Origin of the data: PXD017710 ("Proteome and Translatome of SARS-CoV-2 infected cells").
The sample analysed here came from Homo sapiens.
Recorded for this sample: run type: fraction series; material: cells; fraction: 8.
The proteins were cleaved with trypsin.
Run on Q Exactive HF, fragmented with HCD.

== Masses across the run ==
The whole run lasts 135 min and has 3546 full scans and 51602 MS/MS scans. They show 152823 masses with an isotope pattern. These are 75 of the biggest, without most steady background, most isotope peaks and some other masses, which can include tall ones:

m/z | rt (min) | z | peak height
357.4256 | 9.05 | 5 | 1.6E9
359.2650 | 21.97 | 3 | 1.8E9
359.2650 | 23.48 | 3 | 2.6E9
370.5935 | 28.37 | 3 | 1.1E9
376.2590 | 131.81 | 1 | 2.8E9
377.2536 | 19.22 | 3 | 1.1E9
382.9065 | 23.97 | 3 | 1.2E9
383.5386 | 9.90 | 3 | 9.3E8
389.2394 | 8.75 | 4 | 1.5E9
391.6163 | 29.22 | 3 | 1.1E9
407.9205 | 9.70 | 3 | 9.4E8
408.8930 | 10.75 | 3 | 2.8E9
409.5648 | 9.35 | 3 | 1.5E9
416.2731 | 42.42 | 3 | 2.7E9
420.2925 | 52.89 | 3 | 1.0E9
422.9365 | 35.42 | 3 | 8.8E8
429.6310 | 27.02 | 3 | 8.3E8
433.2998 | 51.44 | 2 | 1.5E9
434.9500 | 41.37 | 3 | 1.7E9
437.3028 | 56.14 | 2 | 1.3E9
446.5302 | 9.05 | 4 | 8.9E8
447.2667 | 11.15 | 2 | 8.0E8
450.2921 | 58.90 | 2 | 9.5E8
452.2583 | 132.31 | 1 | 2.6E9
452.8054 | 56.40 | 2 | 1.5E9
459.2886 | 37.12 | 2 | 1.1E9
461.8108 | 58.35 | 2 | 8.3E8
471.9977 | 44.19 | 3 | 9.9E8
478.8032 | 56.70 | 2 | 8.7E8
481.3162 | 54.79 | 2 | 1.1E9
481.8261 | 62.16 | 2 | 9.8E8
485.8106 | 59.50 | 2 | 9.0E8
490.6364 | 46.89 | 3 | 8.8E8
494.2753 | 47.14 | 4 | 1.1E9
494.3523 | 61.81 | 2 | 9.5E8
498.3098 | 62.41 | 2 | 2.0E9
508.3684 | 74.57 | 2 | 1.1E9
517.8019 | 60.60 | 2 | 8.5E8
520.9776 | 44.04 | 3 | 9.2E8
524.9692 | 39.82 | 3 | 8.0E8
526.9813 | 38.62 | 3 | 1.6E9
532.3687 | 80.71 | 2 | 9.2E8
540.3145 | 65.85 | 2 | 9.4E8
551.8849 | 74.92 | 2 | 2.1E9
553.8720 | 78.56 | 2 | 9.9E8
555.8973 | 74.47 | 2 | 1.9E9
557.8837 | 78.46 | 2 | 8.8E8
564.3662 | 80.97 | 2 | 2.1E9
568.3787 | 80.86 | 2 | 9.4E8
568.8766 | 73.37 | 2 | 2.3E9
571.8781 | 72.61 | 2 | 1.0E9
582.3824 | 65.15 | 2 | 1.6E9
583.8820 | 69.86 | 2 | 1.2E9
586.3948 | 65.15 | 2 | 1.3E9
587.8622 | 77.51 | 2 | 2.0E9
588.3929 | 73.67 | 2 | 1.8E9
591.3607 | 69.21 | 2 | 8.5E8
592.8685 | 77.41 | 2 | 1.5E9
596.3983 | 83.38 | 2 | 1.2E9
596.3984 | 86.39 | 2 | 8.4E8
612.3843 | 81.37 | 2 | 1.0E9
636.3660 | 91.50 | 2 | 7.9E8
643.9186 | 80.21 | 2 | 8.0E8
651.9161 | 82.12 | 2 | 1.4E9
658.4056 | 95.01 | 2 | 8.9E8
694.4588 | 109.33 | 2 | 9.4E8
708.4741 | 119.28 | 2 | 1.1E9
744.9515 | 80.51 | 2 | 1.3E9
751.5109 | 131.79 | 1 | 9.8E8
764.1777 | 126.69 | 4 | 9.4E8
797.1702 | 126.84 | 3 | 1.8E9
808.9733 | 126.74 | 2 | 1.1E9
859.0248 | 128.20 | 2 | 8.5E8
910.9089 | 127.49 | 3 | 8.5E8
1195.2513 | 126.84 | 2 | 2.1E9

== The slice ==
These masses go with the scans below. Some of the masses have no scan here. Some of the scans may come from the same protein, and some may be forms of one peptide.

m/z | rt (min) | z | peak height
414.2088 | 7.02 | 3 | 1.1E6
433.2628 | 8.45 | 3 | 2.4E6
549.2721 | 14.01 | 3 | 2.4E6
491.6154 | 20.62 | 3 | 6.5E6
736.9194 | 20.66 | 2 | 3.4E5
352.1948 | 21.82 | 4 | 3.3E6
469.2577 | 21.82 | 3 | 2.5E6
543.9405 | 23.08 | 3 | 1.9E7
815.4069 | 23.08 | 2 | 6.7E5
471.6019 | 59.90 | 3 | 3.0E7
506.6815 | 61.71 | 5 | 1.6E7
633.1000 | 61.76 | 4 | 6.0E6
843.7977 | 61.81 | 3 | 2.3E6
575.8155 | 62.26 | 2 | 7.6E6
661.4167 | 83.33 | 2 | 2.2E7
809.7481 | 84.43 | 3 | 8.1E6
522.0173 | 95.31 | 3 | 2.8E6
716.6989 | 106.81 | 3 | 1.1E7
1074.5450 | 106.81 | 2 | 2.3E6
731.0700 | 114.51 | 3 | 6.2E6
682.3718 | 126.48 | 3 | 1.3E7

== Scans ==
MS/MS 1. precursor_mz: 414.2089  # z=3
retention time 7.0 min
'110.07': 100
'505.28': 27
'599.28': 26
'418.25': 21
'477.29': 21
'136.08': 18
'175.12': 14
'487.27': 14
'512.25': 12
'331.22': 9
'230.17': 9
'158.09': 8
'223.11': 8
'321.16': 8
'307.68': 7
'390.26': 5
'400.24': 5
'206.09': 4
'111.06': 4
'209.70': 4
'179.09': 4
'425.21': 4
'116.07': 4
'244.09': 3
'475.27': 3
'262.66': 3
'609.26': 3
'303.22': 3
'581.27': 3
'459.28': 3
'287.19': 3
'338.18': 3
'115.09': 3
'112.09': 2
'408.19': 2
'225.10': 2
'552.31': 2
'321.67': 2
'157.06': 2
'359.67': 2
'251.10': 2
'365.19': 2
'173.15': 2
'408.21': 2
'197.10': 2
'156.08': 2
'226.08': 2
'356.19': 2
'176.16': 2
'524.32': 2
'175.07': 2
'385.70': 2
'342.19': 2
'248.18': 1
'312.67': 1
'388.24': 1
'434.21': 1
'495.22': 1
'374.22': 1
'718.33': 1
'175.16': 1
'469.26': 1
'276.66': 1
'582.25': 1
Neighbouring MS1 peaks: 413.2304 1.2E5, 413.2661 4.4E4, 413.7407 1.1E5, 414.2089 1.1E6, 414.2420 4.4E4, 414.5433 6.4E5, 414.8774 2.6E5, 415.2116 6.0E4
Best candidate: [TMT6plex]-TSSHSSSYR
Chance of being right: 99%
Protein: Histone-lysine N-methyltransferase SETD2 (SETD2, Q9BYW2)
Assignments: {"imm H": 110.07, "imm R-NH3": 112.09, "imm Y": 136.08, "int. SS-H2O": 157.06, "y1-NH3": 158.09, "int. SS": 175.07, "y1": 175.12, "int. SH-CO": 197.10, "int. SY-CO": 223.11, "int. SH": 225.10, "tag ion": 230.17, "int. SY": 251.10, "a1": 303.22, "b4-H2O 2+": 312.67, "y2-NH3": 321.16, "b4 2+": 321.67, "b1": 331.22, "y2": 338.18, "b5-H2O 2+": 356.19, "y6-H2O 2+": 359.67, "b5 2+": 365.19, "a2": 390.26, "b2-H2O": 400.24, "y3-NH3": 408.19, "prec-H2O 3+": 408.21, "b2": 418.25, "y3": 425.21, "a3": 477.29, "b3-H2O": 487.27, "y4-NH3": 495.22, "b3": 505.28, "y4": 512.25, "y5-H2O": 581.27, "y5-NH3": 582.25, "y5": 599.28, "y6-H2O": 718.33}

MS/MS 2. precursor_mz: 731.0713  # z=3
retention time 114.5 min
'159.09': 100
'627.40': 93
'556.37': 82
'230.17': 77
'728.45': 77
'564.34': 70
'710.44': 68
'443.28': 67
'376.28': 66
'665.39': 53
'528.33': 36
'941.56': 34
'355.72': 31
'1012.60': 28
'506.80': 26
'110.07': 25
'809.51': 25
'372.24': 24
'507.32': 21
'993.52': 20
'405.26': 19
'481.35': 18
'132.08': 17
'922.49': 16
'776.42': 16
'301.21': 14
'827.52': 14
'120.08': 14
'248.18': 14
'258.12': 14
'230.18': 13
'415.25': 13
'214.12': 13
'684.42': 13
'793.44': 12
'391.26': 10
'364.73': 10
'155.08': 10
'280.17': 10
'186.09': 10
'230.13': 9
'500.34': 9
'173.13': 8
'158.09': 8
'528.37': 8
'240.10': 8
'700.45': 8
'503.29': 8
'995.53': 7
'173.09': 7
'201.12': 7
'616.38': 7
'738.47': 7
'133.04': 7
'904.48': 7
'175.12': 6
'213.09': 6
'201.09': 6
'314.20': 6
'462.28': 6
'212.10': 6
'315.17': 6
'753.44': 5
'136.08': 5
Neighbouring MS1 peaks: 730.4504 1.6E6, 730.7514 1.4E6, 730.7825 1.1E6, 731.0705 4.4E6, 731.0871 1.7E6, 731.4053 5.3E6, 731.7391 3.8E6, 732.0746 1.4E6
Best candidate: [TMT6plex]-AAALATVNAWAEQTGMK[TMT6plex]
Chance of being right: 99%
Protein: Cytoskeleton-associated protein 5 (CKAP5, Q14008)
Assignments: {"int. AT-H2O": 155.08, "int. NA-CO": 158.09, "imm W": 159.09, "int. AT": 173.09, "int. TV-CO": 173.13, "int. NA": 186.09, "int. AE": 201.09, "int. TV": 201.12, "int. VN": 214.12, "int. AW-CO": 230.13, "tag ion": 230.17, "int. AW": 258.12, "b1": 301.21, "int. TVN": 315.17, "b2": 372.24, "y1": 376.28, "b3": 443.28, "y2": 507.32, "a4": 528.37, "b4": 556.37, "y3": 564.34, "b5": 627.40, "y4": 665.39, "a6": 700.45, "b6-H2O": 710.44, "b6": 728.45, "y5-NH3": 776.42, "y5": 793.44, "b7-H2O": 809.51, "b7": 827.52, "y6-H2O": 904.48, "y6": 922.49, "b8": 941.56, "y7": 993.52, "b9": 1012.60}

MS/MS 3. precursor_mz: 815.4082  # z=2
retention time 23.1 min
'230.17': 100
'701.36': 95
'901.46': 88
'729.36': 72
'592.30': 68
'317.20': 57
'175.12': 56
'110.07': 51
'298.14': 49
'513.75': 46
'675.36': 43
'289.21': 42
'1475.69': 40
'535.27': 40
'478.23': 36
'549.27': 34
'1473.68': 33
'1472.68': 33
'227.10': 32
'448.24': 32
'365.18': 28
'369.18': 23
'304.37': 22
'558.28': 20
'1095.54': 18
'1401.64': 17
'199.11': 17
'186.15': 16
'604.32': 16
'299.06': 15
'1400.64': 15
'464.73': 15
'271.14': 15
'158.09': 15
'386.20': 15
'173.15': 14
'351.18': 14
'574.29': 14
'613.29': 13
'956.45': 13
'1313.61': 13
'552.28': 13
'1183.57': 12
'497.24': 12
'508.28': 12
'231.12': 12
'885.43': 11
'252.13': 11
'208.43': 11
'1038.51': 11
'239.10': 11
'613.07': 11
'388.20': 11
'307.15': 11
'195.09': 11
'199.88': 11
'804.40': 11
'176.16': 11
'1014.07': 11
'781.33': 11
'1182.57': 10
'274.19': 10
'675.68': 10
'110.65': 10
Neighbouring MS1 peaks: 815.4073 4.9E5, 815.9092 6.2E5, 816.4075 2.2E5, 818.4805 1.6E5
Best candidate: [TMT6plex]-SMSGHPEAAQMVR
Chance of being right: 99%
Protein: Cytoskeleton-associated protein 5 (CKAP5, Q14008)
Assignments: {"imm H": 110.07, "y1-NH3": 158.09, "y1": 175.12, "int. GH": 195.09, "int. PE-CO": 199.11, "int. PE": 227.10, "tag ion": 230.17, "int. MV": 231.12, "int. AAQ": 271.14, "y2": 274.19, "a1": 289.21, "int. PEA": 298.14, "b1": 317.20, "int. PEAA": 369.18, "y3-NH3": 388.20, "b2": 448.24, "b7 2+": 478.23, "int. PEAAQ": 497.24, "b8 2+": 513.75, "b3": 535.27, "b9 2+": 549.27, "b4-H2O": 574.29, "b4": 592.30, "y5": 604.32, "b10 2+": 613.29, "y6": 675.36, "a5": 701.36, "b5": 729.36, "y7": 804.40, "y8": 901.46, "y9": 1038.51, "y10": 1095.54, "y11": 1182.57, "y11 isotope": 1183.57, "y12": 1313.61}

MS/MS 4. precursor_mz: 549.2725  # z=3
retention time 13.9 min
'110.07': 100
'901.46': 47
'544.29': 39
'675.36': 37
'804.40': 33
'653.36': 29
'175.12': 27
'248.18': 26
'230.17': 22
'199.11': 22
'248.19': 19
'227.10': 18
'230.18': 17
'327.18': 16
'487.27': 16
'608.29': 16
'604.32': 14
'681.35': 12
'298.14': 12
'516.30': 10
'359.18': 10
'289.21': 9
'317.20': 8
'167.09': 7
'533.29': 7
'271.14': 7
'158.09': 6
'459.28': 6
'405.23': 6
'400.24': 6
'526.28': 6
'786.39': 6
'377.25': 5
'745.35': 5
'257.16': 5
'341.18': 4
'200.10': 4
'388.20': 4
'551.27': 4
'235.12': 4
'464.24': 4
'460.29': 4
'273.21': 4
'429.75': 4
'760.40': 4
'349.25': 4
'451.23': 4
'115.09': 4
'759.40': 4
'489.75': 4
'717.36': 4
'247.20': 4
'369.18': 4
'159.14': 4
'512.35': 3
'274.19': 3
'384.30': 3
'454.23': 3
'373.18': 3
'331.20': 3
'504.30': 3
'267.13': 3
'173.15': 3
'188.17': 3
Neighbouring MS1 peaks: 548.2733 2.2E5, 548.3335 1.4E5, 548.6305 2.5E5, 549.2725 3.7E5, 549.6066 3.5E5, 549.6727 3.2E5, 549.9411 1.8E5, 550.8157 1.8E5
Compared with scan 3, the neutral mass is about 15.99 Da heavier. The peaks in common include that scan's b1, y1, y2, y5, y6, y7 and y8. Moved by the same mass: that scan's b2 to 464.24, b3 to 551.27, b4 to 608.29, b5 to 745.35.
Best candidate: [TMT6plex]-SM[Oxidation]SGHPEAAQMVR
Chance of being right: 99%
Protein: Cytoskeleton-associated protein 5 (CKAP5, Q14008)
Assignments: {"imm H": 110.07, "y1-NH3": 158.09, "y1": 175.12, "int. PE-CO": 199.11, "int. AQ": 200.10, "int. PE": 227.10, "tag ion": 230.17, "int. HP": 235.12, "y2-NH3": 257.16, "int. AAQ": 271.14, "y2": 274.19, "a1": 289.21, "int. PEA": 298.14, "b1": 317.20, "int. PEAA": 369.18, "b5 2+": 373.18, "y3-NH3": 388.20, "b2-CH4SO": 400.24, "y3": 405.23, "y8 2+": 451.23, "b2": 464.24, "b3-CH4SO": 487.27, "y4": 533.29, "b4-CH4SO": 544.29, "b3": 551.27, "y5": 604.32, "b4": 608.29, "y6": 675.36, "b5-CH4SO": 681.35, "a5": 717.36, "b5": 745.35, "y7-H2O": 786.39, "y7": 804.40, "y8": 901.46}

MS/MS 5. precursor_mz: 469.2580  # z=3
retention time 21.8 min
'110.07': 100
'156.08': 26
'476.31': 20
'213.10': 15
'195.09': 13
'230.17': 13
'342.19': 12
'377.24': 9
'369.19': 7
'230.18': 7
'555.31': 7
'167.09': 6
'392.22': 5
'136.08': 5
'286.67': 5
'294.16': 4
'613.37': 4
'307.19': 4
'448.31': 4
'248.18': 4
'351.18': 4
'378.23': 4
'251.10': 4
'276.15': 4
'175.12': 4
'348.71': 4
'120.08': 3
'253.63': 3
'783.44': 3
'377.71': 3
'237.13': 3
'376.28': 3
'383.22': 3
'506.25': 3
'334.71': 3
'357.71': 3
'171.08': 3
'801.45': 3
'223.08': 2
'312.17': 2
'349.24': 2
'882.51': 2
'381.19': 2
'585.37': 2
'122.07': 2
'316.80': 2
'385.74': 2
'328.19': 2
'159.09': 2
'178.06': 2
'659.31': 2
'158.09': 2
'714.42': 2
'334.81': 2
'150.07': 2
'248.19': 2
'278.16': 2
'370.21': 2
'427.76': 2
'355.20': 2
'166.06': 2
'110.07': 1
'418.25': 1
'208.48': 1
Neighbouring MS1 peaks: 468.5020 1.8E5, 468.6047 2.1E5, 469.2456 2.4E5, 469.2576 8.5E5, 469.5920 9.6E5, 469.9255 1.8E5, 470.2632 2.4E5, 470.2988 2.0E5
Best candidate: [TMT6plex]-FVHTSVHGVGH
Chance of being right: 99%
Protein: Phosphopentomutase (PGM2, Q96G03)
Assignments: {"imm H": 110.07, "imm F": 120.08, "y1": 156.08, "y2-H2O": 195.09, "y2": 213.10, "tag ion": 230.17, "int. VH": 237.13, "y5 2+": 253.63, "y3-H2O": 294.16, "b3 2+": 307.19, "y3": 312.17, "b4-H2O 2+": 348.71, "a1": 349.24, "y4-H2O": 351.18, "b4 2+": 357.71, "y4": 369.19, "b1": 377.24, "int. SVHG": 381.19, "b5-H2O 2+": 392.22, "a2": 448.31, "b2": 476.31, "y5": 506.25, "a3": 585.37, "b3": 613.37, "b4": 714.42, "b5-H2O": 783.44, "b5": 801.45, "b6-H2O": 882.51}

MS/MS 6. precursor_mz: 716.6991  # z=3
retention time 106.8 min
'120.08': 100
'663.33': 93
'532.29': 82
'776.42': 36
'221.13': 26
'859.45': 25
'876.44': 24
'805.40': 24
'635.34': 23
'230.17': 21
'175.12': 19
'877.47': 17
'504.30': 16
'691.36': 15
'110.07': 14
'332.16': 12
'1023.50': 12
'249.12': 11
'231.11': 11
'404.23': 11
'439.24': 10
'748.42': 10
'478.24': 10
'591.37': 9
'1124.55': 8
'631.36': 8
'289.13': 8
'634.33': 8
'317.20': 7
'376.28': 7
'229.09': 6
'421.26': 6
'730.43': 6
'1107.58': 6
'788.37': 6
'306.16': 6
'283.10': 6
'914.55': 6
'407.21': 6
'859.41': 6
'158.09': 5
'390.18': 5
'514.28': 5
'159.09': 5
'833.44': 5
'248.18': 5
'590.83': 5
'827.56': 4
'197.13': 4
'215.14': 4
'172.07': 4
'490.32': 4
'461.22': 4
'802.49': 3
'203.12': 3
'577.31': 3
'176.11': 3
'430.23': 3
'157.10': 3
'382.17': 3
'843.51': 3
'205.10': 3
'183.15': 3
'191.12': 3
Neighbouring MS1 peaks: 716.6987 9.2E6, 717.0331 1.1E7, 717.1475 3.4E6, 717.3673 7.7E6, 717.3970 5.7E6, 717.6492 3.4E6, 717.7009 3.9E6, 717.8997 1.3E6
Best candidate: [TMT6plex]-SSQMITFTFANGGVATMR
Chance of being right: 99%
Protein: Phosphopentomutase (PGM2, Q96G03)
Assignments: {"imm F": 120.08, "int. GV": 157.10, "y1-NH3": 158.09, "int. NG": 172.07, "y1": 175.12, "int. IT-H2O": 197.13, "int. IT": 215.14, "int. TF-CO": 221.13, "int. NGG": 229.09, "tag ion": 230.17, "y4-NH3 2+": 231.11, "int. TF": 249.12, "y2-NH3": 289.13, "y2": 306.16, "b1": 317.20, "y3-NH3": 390.18, "b2": 404.23, "y3": 407.21, "y4-NH3": 461.22, "y4": 478.24, "a3": 504.30, "b3-H2O": 514.28, "b3": 532.29, "y5": 577.31, "y6": 634.33, "a4": 635.34, "b4": 663.33, "y7": 691.36, "a5": 748.42, "b5": 776.42, "y8-NH3": 788.37, "y8": 805.40, "y9-NH3": 859.41, "b6-H2O": 859.45, "y9": 876.44, "b6": 877.47, "y10": 1023.50, "b8-H2O": 1107.58, "y11": 1124.55}
Likely also present: [TMT6plex]-SLSNVIAHEISHSWTGNLVTNK[TMT6plex]/4 at m/z 717.15, with y1 376.28, y2 490.32, y3 591.37, b4 631.36, b5 730.43, b6 843.51, b7 914.55

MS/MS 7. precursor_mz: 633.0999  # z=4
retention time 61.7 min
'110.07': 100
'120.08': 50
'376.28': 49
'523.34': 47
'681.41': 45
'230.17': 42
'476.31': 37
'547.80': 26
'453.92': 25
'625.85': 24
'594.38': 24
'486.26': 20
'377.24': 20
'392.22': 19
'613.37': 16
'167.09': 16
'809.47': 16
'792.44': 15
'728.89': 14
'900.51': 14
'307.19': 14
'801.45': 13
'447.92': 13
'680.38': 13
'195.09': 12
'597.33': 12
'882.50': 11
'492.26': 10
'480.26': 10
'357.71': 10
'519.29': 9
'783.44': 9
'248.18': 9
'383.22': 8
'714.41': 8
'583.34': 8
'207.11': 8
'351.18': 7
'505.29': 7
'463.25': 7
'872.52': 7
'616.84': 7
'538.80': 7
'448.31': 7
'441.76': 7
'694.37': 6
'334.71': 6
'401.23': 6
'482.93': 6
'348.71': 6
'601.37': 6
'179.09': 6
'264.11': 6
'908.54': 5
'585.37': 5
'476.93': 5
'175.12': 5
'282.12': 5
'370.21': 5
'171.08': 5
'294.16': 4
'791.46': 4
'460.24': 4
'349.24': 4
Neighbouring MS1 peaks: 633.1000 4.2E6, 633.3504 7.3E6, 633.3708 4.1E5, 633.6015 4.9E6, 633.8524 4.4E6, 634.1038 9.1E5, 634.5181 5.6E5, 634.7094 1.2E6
Compared with scan 5, this peptide measures about 1123.62 Da heavier. Recurring here: that scan's b1, b2, b3, b3 2+, b4, b4 2+ and b5.
Best candidate: [TMT6plex]-FVHTSVHGVGHSFVQSAFK[TMT6plex]
Chance of being right: 99%
Protein: Phosphopentomutase (PGM2, Q96G03)
Assignments: {"imm H": 110.07, "imm F": 120.08, "int. HG-CO": 167.09, "int. HG": 195.09, "tag ion": 230.17, "int. GHS-H2O": 264.11, "int. GHS": 282.12, "int. VHG": 294.16, "b3 2+": 307.19, "b4-H2O 2+": 348.71, "a1": 349.24, "int. HGVG": 351.18, "b4 2+": 357.71, "y1": 376.28, "b1": 377.24, "b5-H2O 2+": 392.22, "b5 2+": 401.23, "b6-H2O 2+": 441.76, "a2": 448.31, "b11 3+": 463.25, "b2": 476.31, "b12 3+": 492.26, "b7 2+": 519.29, "y2": 523.34, "b8-H2O 2+": 538.80, "b8 2+": 547.80, "a3": 585.37, "y3": 594.38, "b9 2+": 597.33, "b3": 613.37, "b10-H2O 2+": 616.84, "b10 2+": 625.85, "y4": 681.41, "b11 2+": 694.37, "b4": 714.41, "b12-H2O 2+": 728.89, "b5-H2O": 783.44, "y5-H2O": 791.46, "y5-NH3": 792.44, "b5": 801.45, "y5": 809.47, "a6": 872.52, "b6-H2O": 882.50, "b6": 900.51, "y6": 908.54}

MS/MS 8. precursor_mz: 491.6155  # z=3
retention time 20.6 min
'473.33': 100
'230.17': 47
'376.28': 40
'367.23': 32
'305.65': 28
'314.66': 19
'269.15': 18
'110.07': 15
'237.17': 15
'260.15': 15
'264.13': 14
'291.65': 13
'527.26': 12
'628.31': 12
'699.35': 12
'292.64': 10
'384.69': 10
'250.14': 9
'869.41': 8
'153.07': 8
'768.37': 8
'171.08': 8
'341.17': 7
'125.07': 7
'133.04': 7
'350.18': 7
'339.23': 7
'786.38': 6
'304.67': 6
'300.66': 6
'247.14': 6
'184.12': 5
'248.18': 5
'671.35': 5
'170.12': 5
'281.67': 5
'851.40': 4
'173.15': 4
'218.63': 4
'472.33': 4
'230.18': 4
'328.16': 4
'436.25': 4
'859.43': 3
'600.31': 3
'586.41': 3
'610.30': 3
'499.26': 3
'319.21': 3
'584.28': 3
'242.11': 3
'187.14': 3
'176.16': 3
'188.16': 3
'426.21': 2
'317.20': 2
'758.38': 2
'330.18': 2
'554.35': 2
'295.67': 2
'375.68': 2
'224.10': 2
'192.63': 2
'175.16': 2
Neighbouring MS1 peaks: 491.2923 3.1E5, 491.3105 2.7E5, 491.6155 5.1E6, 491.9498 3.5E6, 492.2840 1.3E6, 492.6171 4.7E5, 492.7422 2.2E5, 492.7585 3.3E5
Best candidate: [TMT6plex]-HC[Carbamidomethyl]TASTLPK[TMT6plex]
Chance of being right: 99%
Protein: Cytoskeleton-associated protein 5 (CKAP5, Q14008)
Assignments: {"imm H": 110.07, "imm C(cam)": 133.04, "b1 2+": 184.12, "tag ion": 230.17, "y2 2+": 237.17, "b2 2+": 264.13, "b3-H2O 2+": 305.65, "b3 2+": 314.66, "a1": 339.23, "b4-H2O 2+": 341.17, "b4 2+": 350.18, "b1": 367.23, "y1": 376.28, "b5-H2O 2+": 384.69, "y2": 473.33, "a2": 499.26, "b2": 527.26, "y3": 586.41, "a3": 600.31, "b3-H2O": 610.30, "b3": 628.31, "a4": 671.35, "b4": 699.35, "a5": 758.38, "b5-H2O": 768.37, "b5": 786.38, "b6-H2O": 869.41}

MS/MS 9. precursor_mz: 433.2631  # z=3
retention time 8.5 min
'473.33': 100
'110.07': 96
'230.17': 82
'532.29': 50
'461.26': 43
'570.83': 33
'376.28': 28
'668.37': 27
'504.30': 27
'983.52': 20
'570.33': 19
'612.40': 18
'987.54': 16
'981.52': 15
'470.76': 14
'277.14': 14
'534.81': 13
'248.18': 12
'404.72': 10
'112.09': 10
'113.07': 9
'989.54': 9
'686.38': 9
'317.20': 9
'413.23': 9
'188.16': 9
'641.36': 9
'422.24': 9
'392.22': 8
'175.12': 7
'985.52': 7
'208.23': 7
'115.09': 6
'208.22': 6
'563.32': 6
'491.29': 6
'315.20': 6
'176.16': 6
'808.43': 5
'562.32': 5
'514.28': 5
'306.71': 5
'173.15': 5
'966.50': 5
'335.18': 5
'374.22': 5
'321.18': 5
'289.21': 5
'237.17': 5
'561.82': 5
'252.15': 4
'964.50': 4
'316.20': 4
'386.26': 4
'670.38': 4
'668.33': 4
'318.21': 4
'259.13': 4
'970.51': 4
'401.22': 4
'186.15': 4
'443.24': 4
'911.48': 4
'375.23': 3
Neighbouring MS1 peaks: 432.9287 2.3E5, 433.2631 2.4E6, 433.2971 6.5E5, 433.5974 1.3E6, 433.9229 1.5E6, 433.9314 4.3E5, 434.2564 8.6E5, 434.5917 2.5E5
Best candidate: [TMT6plex]-SGSAHRPK[TMT6plex]
Chance of being right: 99%
Protein: Solute carrier family 2, facilitated glucose transporter member 2 (SLC2A2, P11168)
Assignments: {"imm H": 110.07, "imm R-NH3": 112.09, "tag ion": 230.17, "y2 2+": 237.17, "a1": 289.21, "y3-NH3 2+": 306.71, "b1": 317.20, "b5 2+": 335.18, "b2": 374.22, "y4-NH3 2+": 375.23, "y1": 376.28, "b6-NH3 2+": 404.72, "b6 2+": 413.23, "b3-H2O": 443.24, "b3": 461.26, "y2": 473.33, "y7 2+": 491.29, "a4": 504.30, "b4-H2O": 514.28, "b4": 532.29, "y3-NH3": 612.40, "b6-NH3": 808.43}

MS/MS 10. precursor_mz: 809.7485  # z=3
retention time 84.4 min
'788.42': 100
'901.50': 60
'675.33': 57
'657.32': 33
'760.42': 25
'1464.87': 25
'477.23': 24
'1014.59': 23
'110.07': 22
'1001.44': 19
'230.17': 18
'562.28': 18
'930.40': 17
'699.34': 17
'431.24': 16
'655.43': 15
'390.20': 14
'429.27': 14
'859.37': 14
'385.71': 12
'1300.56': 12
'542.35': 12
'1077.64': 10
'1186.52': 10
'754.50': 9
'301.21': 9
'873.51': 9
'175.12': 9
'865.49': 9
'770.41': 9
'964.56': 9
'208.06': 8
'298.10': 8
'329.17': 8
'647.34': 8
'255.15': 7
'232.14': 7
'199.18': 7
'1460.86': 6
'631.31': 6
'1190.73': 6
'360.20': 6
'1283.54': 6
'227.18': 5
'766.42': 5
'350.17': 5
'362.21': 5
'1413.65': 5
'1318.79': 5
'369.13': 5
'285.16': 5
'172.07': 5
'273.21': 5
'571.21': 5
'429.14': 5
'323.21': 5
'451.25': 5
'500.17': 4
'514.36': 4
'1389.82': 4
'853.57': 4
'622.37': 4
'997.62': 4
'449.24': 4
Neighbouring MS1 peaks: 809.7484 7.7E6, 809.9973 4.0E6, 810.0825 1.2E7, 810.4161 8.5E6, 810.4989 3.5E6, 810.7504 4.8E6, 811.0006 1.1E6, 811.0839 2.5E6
Best candidate: [TMT6plex]-C[Carbamidomethyl]SPTLLLLNGQAAC[Carbamidomethyl]HMAQGR
Chance of being right: 99%
Protein: Coatomer subunit epsilon (COPE, O14579)
Assignments: {"imm H": 110.07, "int. NG": 172.07, "y1": 175.12, "int. LL-CO": 199.18, "int. LL": 227.18, "tag ion": 230.17, "y2": 232.14, "int. LNG": 285.16, "int. C[Carbamidomethyl]H": 298.10, "y6 2+": 350.17, "y3": 360.20, "a1": 362.21, "int. AC[Carbamidomethyl]H": 369.13, "b1": 390.20, "int. C[Carbamidomethyl]HM": 429.14, "y4": 431.24, "a2": 449.24, "b2": 477.23, "int. AC[Carbamidomethyl]HM": 500.17, "y5": 562.28, "a4": 647.34, "b4-H2O": 657.32, "b4": 675.33, "y6": 699.34, "a5": 760.42, "b5-H2O": 770.41, "b5": 788.42, "y7": 859.37, "a6": 873.51, "b6": 901.50, "y8": 930.40, "y9": 1001.44, "b7": 1014.59, "y11": 1186.52, "y12-NH3": 1283.54, "y12": 1300.56, "y13": 1413.65}

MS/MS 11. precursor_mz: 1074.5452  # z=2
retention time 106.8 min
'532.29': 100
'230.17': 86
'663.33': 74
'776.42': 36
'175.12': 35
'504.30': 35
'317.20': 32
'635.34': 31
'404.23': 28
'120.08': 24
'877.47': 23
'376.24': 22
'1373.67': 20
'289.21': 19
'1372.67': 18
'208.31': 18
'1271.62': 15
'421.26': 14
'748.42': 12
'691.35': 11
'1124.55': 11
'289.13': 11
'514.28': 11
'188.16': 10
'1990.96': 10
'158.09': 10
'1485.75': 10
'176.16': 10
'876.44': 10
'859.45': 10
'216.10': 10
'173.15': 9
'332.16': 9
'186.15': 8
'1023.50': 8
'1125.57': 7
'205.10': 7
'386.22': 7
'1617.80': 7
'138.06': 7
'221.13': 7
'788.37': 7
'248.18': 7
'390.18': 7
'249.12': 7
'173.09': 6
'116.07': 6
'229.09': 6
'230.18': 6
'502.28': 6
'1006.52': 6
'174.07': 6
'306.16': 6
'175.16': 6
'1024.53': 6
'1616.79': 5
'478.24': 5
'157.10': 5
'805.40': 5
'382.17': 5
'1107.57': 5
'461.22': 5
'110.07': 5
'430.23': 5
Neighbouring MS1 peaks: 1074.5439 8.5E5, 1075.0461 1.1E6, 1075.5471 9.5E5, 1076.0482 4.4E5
The same neutral mass as scan 6, in a different charge state and at about the same time. The peaks in common include that scan's y1, y2, y4, y7, y8, y9, y10 and y11.
Best candidate: [TMT6plex]-SSQMITFTFANGGVATMR
Chance of being right: 99%
Protein: Phosphopentomutase (PGM2, Q96G03)
Assignments: {"imm F": 120.08, "int. GV": 157.10, "y1-NH3": 158.09, "int. AT": 173.09, "y1": 175.12, "int. SQ": 216.10, "int. TF-CO": 221.13, "int. NGG": 229.09, "tag ion": 230.17, "int. TF": 249.12, "y2-NH3": 289.13, "a1": 289.21, "y2": 306.16, "b1": 317.20, "a2": 376.24, "b2-H2O": 386.22, "y3-NH3": 390.18, "b2": 404.23, "y4-NH3": 461.22, "y4": 478.24, "a3": 504.30, "b3-H2O": 514.28, "b3": 532.29, "a4": 635.34, "b4": 663.33, "y7": 691.35, "a5": 748.42, "b5": 776.42, "y8-NH3": 788.37, "y8": 805.40, "b6-H2O": 859.45, "y9": 876.44, "b6": 877.47, "b7-H2O": 1006.52, "y10": 1023.50, "b7": 1024.53, "b8-H2O": 1107.57, "y11": 1124.55, "y12": 1271.62, "y13": 1372.67, "y13 isotope": 1373.67, "y14": 1485.75, "y15": 1616.79, "y15 isotope": 1617.80}

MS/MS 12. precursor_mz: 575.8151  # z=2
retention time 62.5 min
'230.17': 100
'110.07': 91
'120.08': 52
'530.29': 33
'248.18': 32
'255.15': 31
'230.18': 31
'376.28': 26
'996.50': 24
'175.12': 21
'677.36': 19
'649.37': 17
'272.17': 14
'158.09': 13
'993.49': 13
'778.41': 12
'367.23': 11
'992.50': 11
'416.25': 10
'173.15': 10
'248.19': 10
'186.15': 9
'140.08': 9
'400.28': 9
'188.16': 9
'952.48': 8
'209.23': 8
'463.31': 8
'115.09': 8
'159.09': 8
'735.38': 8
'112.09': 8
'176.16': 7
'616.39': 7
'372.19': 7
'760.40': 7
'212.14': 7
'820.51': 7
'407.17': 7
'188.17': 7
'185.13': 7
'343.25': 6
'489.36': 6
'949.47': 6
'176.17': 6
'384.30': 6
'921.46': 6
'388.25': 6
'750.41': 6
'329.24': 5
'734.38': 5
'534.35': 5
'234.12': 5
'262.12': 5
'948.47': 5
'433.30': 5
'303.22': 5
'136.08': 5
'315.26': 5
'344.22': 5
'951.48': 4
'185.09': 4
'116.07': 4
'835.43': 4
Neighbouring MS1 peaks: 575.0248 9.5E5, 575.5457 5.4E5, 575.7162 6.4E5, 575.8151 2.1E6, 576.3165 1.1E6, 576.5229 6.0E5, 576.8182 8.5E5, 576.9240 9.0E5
Best candidate: [TMT6plex]-WNFTTPR
Chance of being right: 99%
Protein: Cytoskeleton-associated protein 5 (CKAP5, Q14008)
Assignments: {"imm R-NH3": 112.09, "imm F": 120.08, "y1-NH3": 158.09, "imm W": 159.09, "y1": 175.12, "tag ion": 230.17, "y2-NH3": 255.15, "y2": 272.17, "a1": 388.25, "b1": 416.25, "b2": 530.29, "a3": 649.37, "b3": 677.36, "y6": 735.38, "a4": 750.41, "b4-H2O": 760.40, "b4": 778.41}

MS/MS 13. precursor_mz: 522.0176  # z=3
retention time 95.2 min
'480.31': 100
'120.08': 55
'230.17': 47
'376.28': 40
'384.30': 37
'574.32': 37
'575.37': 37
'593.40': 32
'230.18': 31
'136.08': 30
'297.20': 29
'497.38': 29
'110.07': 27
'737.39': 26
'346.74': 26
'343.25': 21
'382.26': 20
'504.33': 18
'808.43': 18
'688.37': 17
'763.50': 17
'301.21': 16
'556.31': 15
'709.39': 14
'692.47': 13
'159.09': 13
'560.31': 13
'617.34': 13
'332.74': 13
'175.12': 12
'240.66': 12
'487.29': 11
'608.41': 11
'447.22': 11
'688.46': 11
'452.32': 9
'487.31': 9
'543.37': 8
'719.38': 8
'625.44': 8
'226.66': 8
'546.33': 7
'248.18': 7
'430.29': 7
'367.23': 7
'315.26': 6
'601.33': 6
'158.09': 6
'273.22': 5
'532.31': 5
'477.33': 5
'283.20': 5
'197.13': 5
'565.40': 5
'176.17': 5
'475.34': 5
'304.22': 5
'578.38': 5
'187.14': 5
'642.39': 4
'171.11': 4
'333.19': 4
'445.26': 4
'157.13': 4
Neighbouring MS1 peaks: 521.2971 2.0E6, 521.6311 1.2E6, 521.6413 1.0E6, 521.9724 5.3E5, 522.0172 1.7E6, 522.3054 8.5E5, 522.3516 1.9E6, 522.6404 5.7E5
Best candidate: [TMT6plex]-LHIVALIAQK[TMT6plex]
Chance of being right: 99%
Protein: Cytoskeleton-associated protein 5 (CKAP5, Q14008)
Assignments: {"imm H": 110.07, "int. VA": 171.11, "tag ion": 230.17, "b2 2+": 240.66, "b3 2+": 297.20, "a1": 315.26, "b1": 343.25, "b4 2+": 346.74, "y1": 376.28, "b5 2+": 382.26, "a2": 452.32, "b2": 480.31, "y2-NH3": 487.31, "y2": 504.33, "a3": 565.40, "y3": 575.37, "b3": 593.40, "y4": 688.46, "b4": 692.47, "b5": 763.50}

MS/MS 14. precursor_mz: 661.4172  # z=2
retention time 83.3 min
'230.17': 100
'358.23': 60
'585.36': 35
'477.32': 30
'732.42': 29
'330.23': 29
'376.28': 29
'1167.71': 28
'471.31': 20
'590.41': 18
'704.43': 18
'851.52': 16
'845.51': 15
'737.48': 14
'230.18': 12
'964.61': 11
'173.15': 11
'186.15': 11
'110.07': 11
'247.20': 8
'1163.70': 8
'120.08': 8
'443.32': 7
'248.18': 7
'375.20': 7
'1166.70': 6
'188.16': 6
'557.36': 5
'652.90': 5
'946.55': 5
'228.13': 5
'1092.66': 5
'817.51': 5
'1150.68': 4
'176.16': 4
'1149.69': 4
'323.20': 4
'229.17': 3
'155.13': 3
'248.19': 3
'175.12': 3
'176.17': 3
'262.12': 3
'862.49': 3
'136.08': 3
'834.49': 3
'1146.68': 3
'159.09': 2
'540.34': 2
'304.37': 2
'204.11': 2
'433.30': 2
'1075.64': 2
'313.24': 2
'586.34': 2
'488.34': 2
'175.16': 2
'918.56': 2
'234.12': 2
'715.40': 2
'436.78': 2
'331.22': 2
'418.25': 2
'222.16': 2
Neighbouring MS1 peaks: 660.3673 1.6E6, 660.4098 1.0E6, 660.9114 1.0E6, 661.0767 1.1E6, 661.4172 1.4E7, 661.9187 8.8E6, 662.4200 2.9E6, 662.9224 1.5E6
Best candidate: [TMT6plex]-QLNFLTK[TMT6plex]
Chance of being right: 99%
Protein: Scaffold protein ILK (ILK, Q13418)
Assignments: {"imm F": 120.08, "int. LN": 228.13, "tag ion": 230.17, "int. NF-CO": 234.12, "int. NF": 262.12, "a1": 330.23, "b1": 358.23, "int. LNF": 375.20, "y1": 376.28, "a2": 443.32, "b2": 471.31, "y2": 477.32, "a3": 557.36, "b3": 585.36, "y3": 590.41, "prec-NH3 2+": 652.90, "a4": 704.43, "b4-NH3": 715.40, "b4": 732.42, "y4": 737.48, "a5": 817.51, "y5-NH3": 834.49, "b5": 845.51, "y5": 851.52, "a6": 918.56, "b6": 946.55, "y6": 964.61}

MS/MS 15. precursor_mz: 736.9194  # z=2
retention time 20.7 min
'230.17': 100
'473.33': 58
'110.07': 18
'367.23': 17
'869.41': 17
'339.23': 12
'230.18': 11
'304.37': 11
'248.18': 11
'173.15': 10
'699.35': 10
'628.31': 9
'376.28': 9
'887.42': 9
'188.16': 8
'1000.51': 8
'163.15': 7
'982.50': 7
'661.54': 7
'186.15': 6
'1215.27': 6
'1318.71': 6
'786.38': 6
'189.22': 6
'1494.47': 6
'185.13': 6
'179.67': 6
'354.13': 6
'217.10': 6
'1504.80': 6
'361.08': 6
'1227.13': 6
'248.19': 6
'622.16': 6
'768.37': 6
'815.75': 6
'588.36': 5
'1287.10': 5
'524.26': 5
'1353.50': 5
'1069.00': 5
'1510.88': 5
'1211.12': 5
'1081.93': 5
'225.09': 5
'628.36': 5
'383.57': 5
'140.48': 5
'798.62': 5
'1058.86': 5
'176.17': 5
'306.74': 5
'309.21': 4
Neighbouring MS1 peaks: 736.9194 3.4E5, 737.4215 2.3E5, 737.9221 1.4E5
The same neutral mass as scan 8, in a different charge state and at about the same time. Shared peaks include that scan's b1, b3, b4, b5, y1 and y2.
Best candidate: [TMT6plex]-HC[Carbamidomethyl]TASTLPK[TMT6plex]
Chance of being right: 99%
Protein: Cytoskeleton-associated protein 5 (CKAP5, Q14008)
Assignments: {"imm H": 110.07, "tag ion": 230.17, "a1": 339.23, "b1": 367.23, "y1": 376.28, "y2": 473.33, "b3": 628.31, "b4": 699.35, "b5-H2O": 768.37, "b5": 786.38, "b6-H2O": 869.41, "b6": 887.42, "b7-H2O": 982.50, "b7": 1000.51}

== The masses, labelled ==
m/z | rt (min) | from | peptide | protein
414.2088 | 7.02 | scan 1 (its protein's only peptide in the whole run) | [TMT6plex]-TSSHSSSYR | SETD2 (rests on one peptide)
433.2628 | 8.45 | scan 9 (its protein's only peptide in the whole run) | [TMT6plex]-SGSAHRPK[TMT6plex] | SLC2A2 (rests on one peptide)
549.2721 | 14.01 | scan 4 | [TMT6plex]-SM[Oxidation]SGHPEAAQMVR | CKAP5
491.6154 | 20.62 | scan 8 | [TMT6plex]-HC[Carbamidomethyl]TASTLPK[TMT6plex] | CKAP5
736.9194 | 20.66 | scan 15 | [TMT6plex]-HC[Carbamidomethyl]TASTLPK[TMT6plex] | CKAP5
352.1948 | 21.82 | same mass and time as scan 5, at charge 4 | [TMT6plex]-FVHTSVHGVGH | PGM2
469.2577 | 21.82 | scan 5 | [TMT6plex]-FVHTSVHGVGH | PGM2
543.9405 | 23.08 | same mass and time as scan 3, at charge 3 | [TMT6plex]-SMSGHPEAAQMVR | CKAP5
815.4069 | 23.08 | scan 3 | [TMT6plex]-SMSGHPEAAQMVR | CKAP5
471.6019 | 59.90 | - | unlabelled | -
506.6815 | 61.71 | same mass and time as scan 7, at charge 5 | [TMT6plex]-FVHTSVHGVGHSFVQSAFK[TMT6plex] | PGM2
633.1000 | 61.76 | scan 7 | [TMT6plex]-FVHTSVHGVGHSFVQSAFK[TMT6plex] | PGM2
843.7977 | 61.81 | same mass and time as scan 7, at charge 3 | [TMT6plex]-FVHTSVHGVGHSFVQSAFK[TMT6plex] | PGM2
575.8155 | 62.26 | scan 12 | [TMT6plex]-WNFTTPR | CKAP5
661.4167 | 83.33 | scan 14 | [TMT6plex]-QLNFLTK[TMT6plex] | ILK
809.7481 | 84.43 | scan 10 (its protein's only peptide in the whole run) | [TMT6plex]-C[Carbamidomethyl]SPTLLLLNGQAAC[Carbamidomethyl]HMAQGR | COPE (rests on one peptide)
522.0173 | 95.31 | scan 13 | [TMT6plex]-LHIVALIAQK[TMT6plex] | CKAP5
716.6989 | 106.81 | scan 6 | [TMT6plex]-SSQMITFTFANGGVATMR | PGM2
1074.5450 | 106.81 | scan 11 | [TMT6plex]-SSQMITFTFANGGVATMR | PGM2
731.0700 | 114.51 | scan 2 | [TMT6plex]-AAALATVNAWAEQTGMK[TMT6plex] | CKAP5
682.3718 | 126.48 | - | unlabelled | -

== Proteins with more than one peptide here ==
- Scans 2, 3, 4, 8, 12, 13 and 15: 5 peptides of Cytoskeleton-associated protein 5 (CKAP5, Q14008). These scans cover residues 426-434, 662-671, 959-975, 1183-1189 and 1469-1481 of its 2032 residues.
- Scans 5, 6, 7 and 11: 3 peptides of Phosphopentomutase (PGM2, Q96G03). These scans cover residues 250-268 and 541-558 of its 612 residues.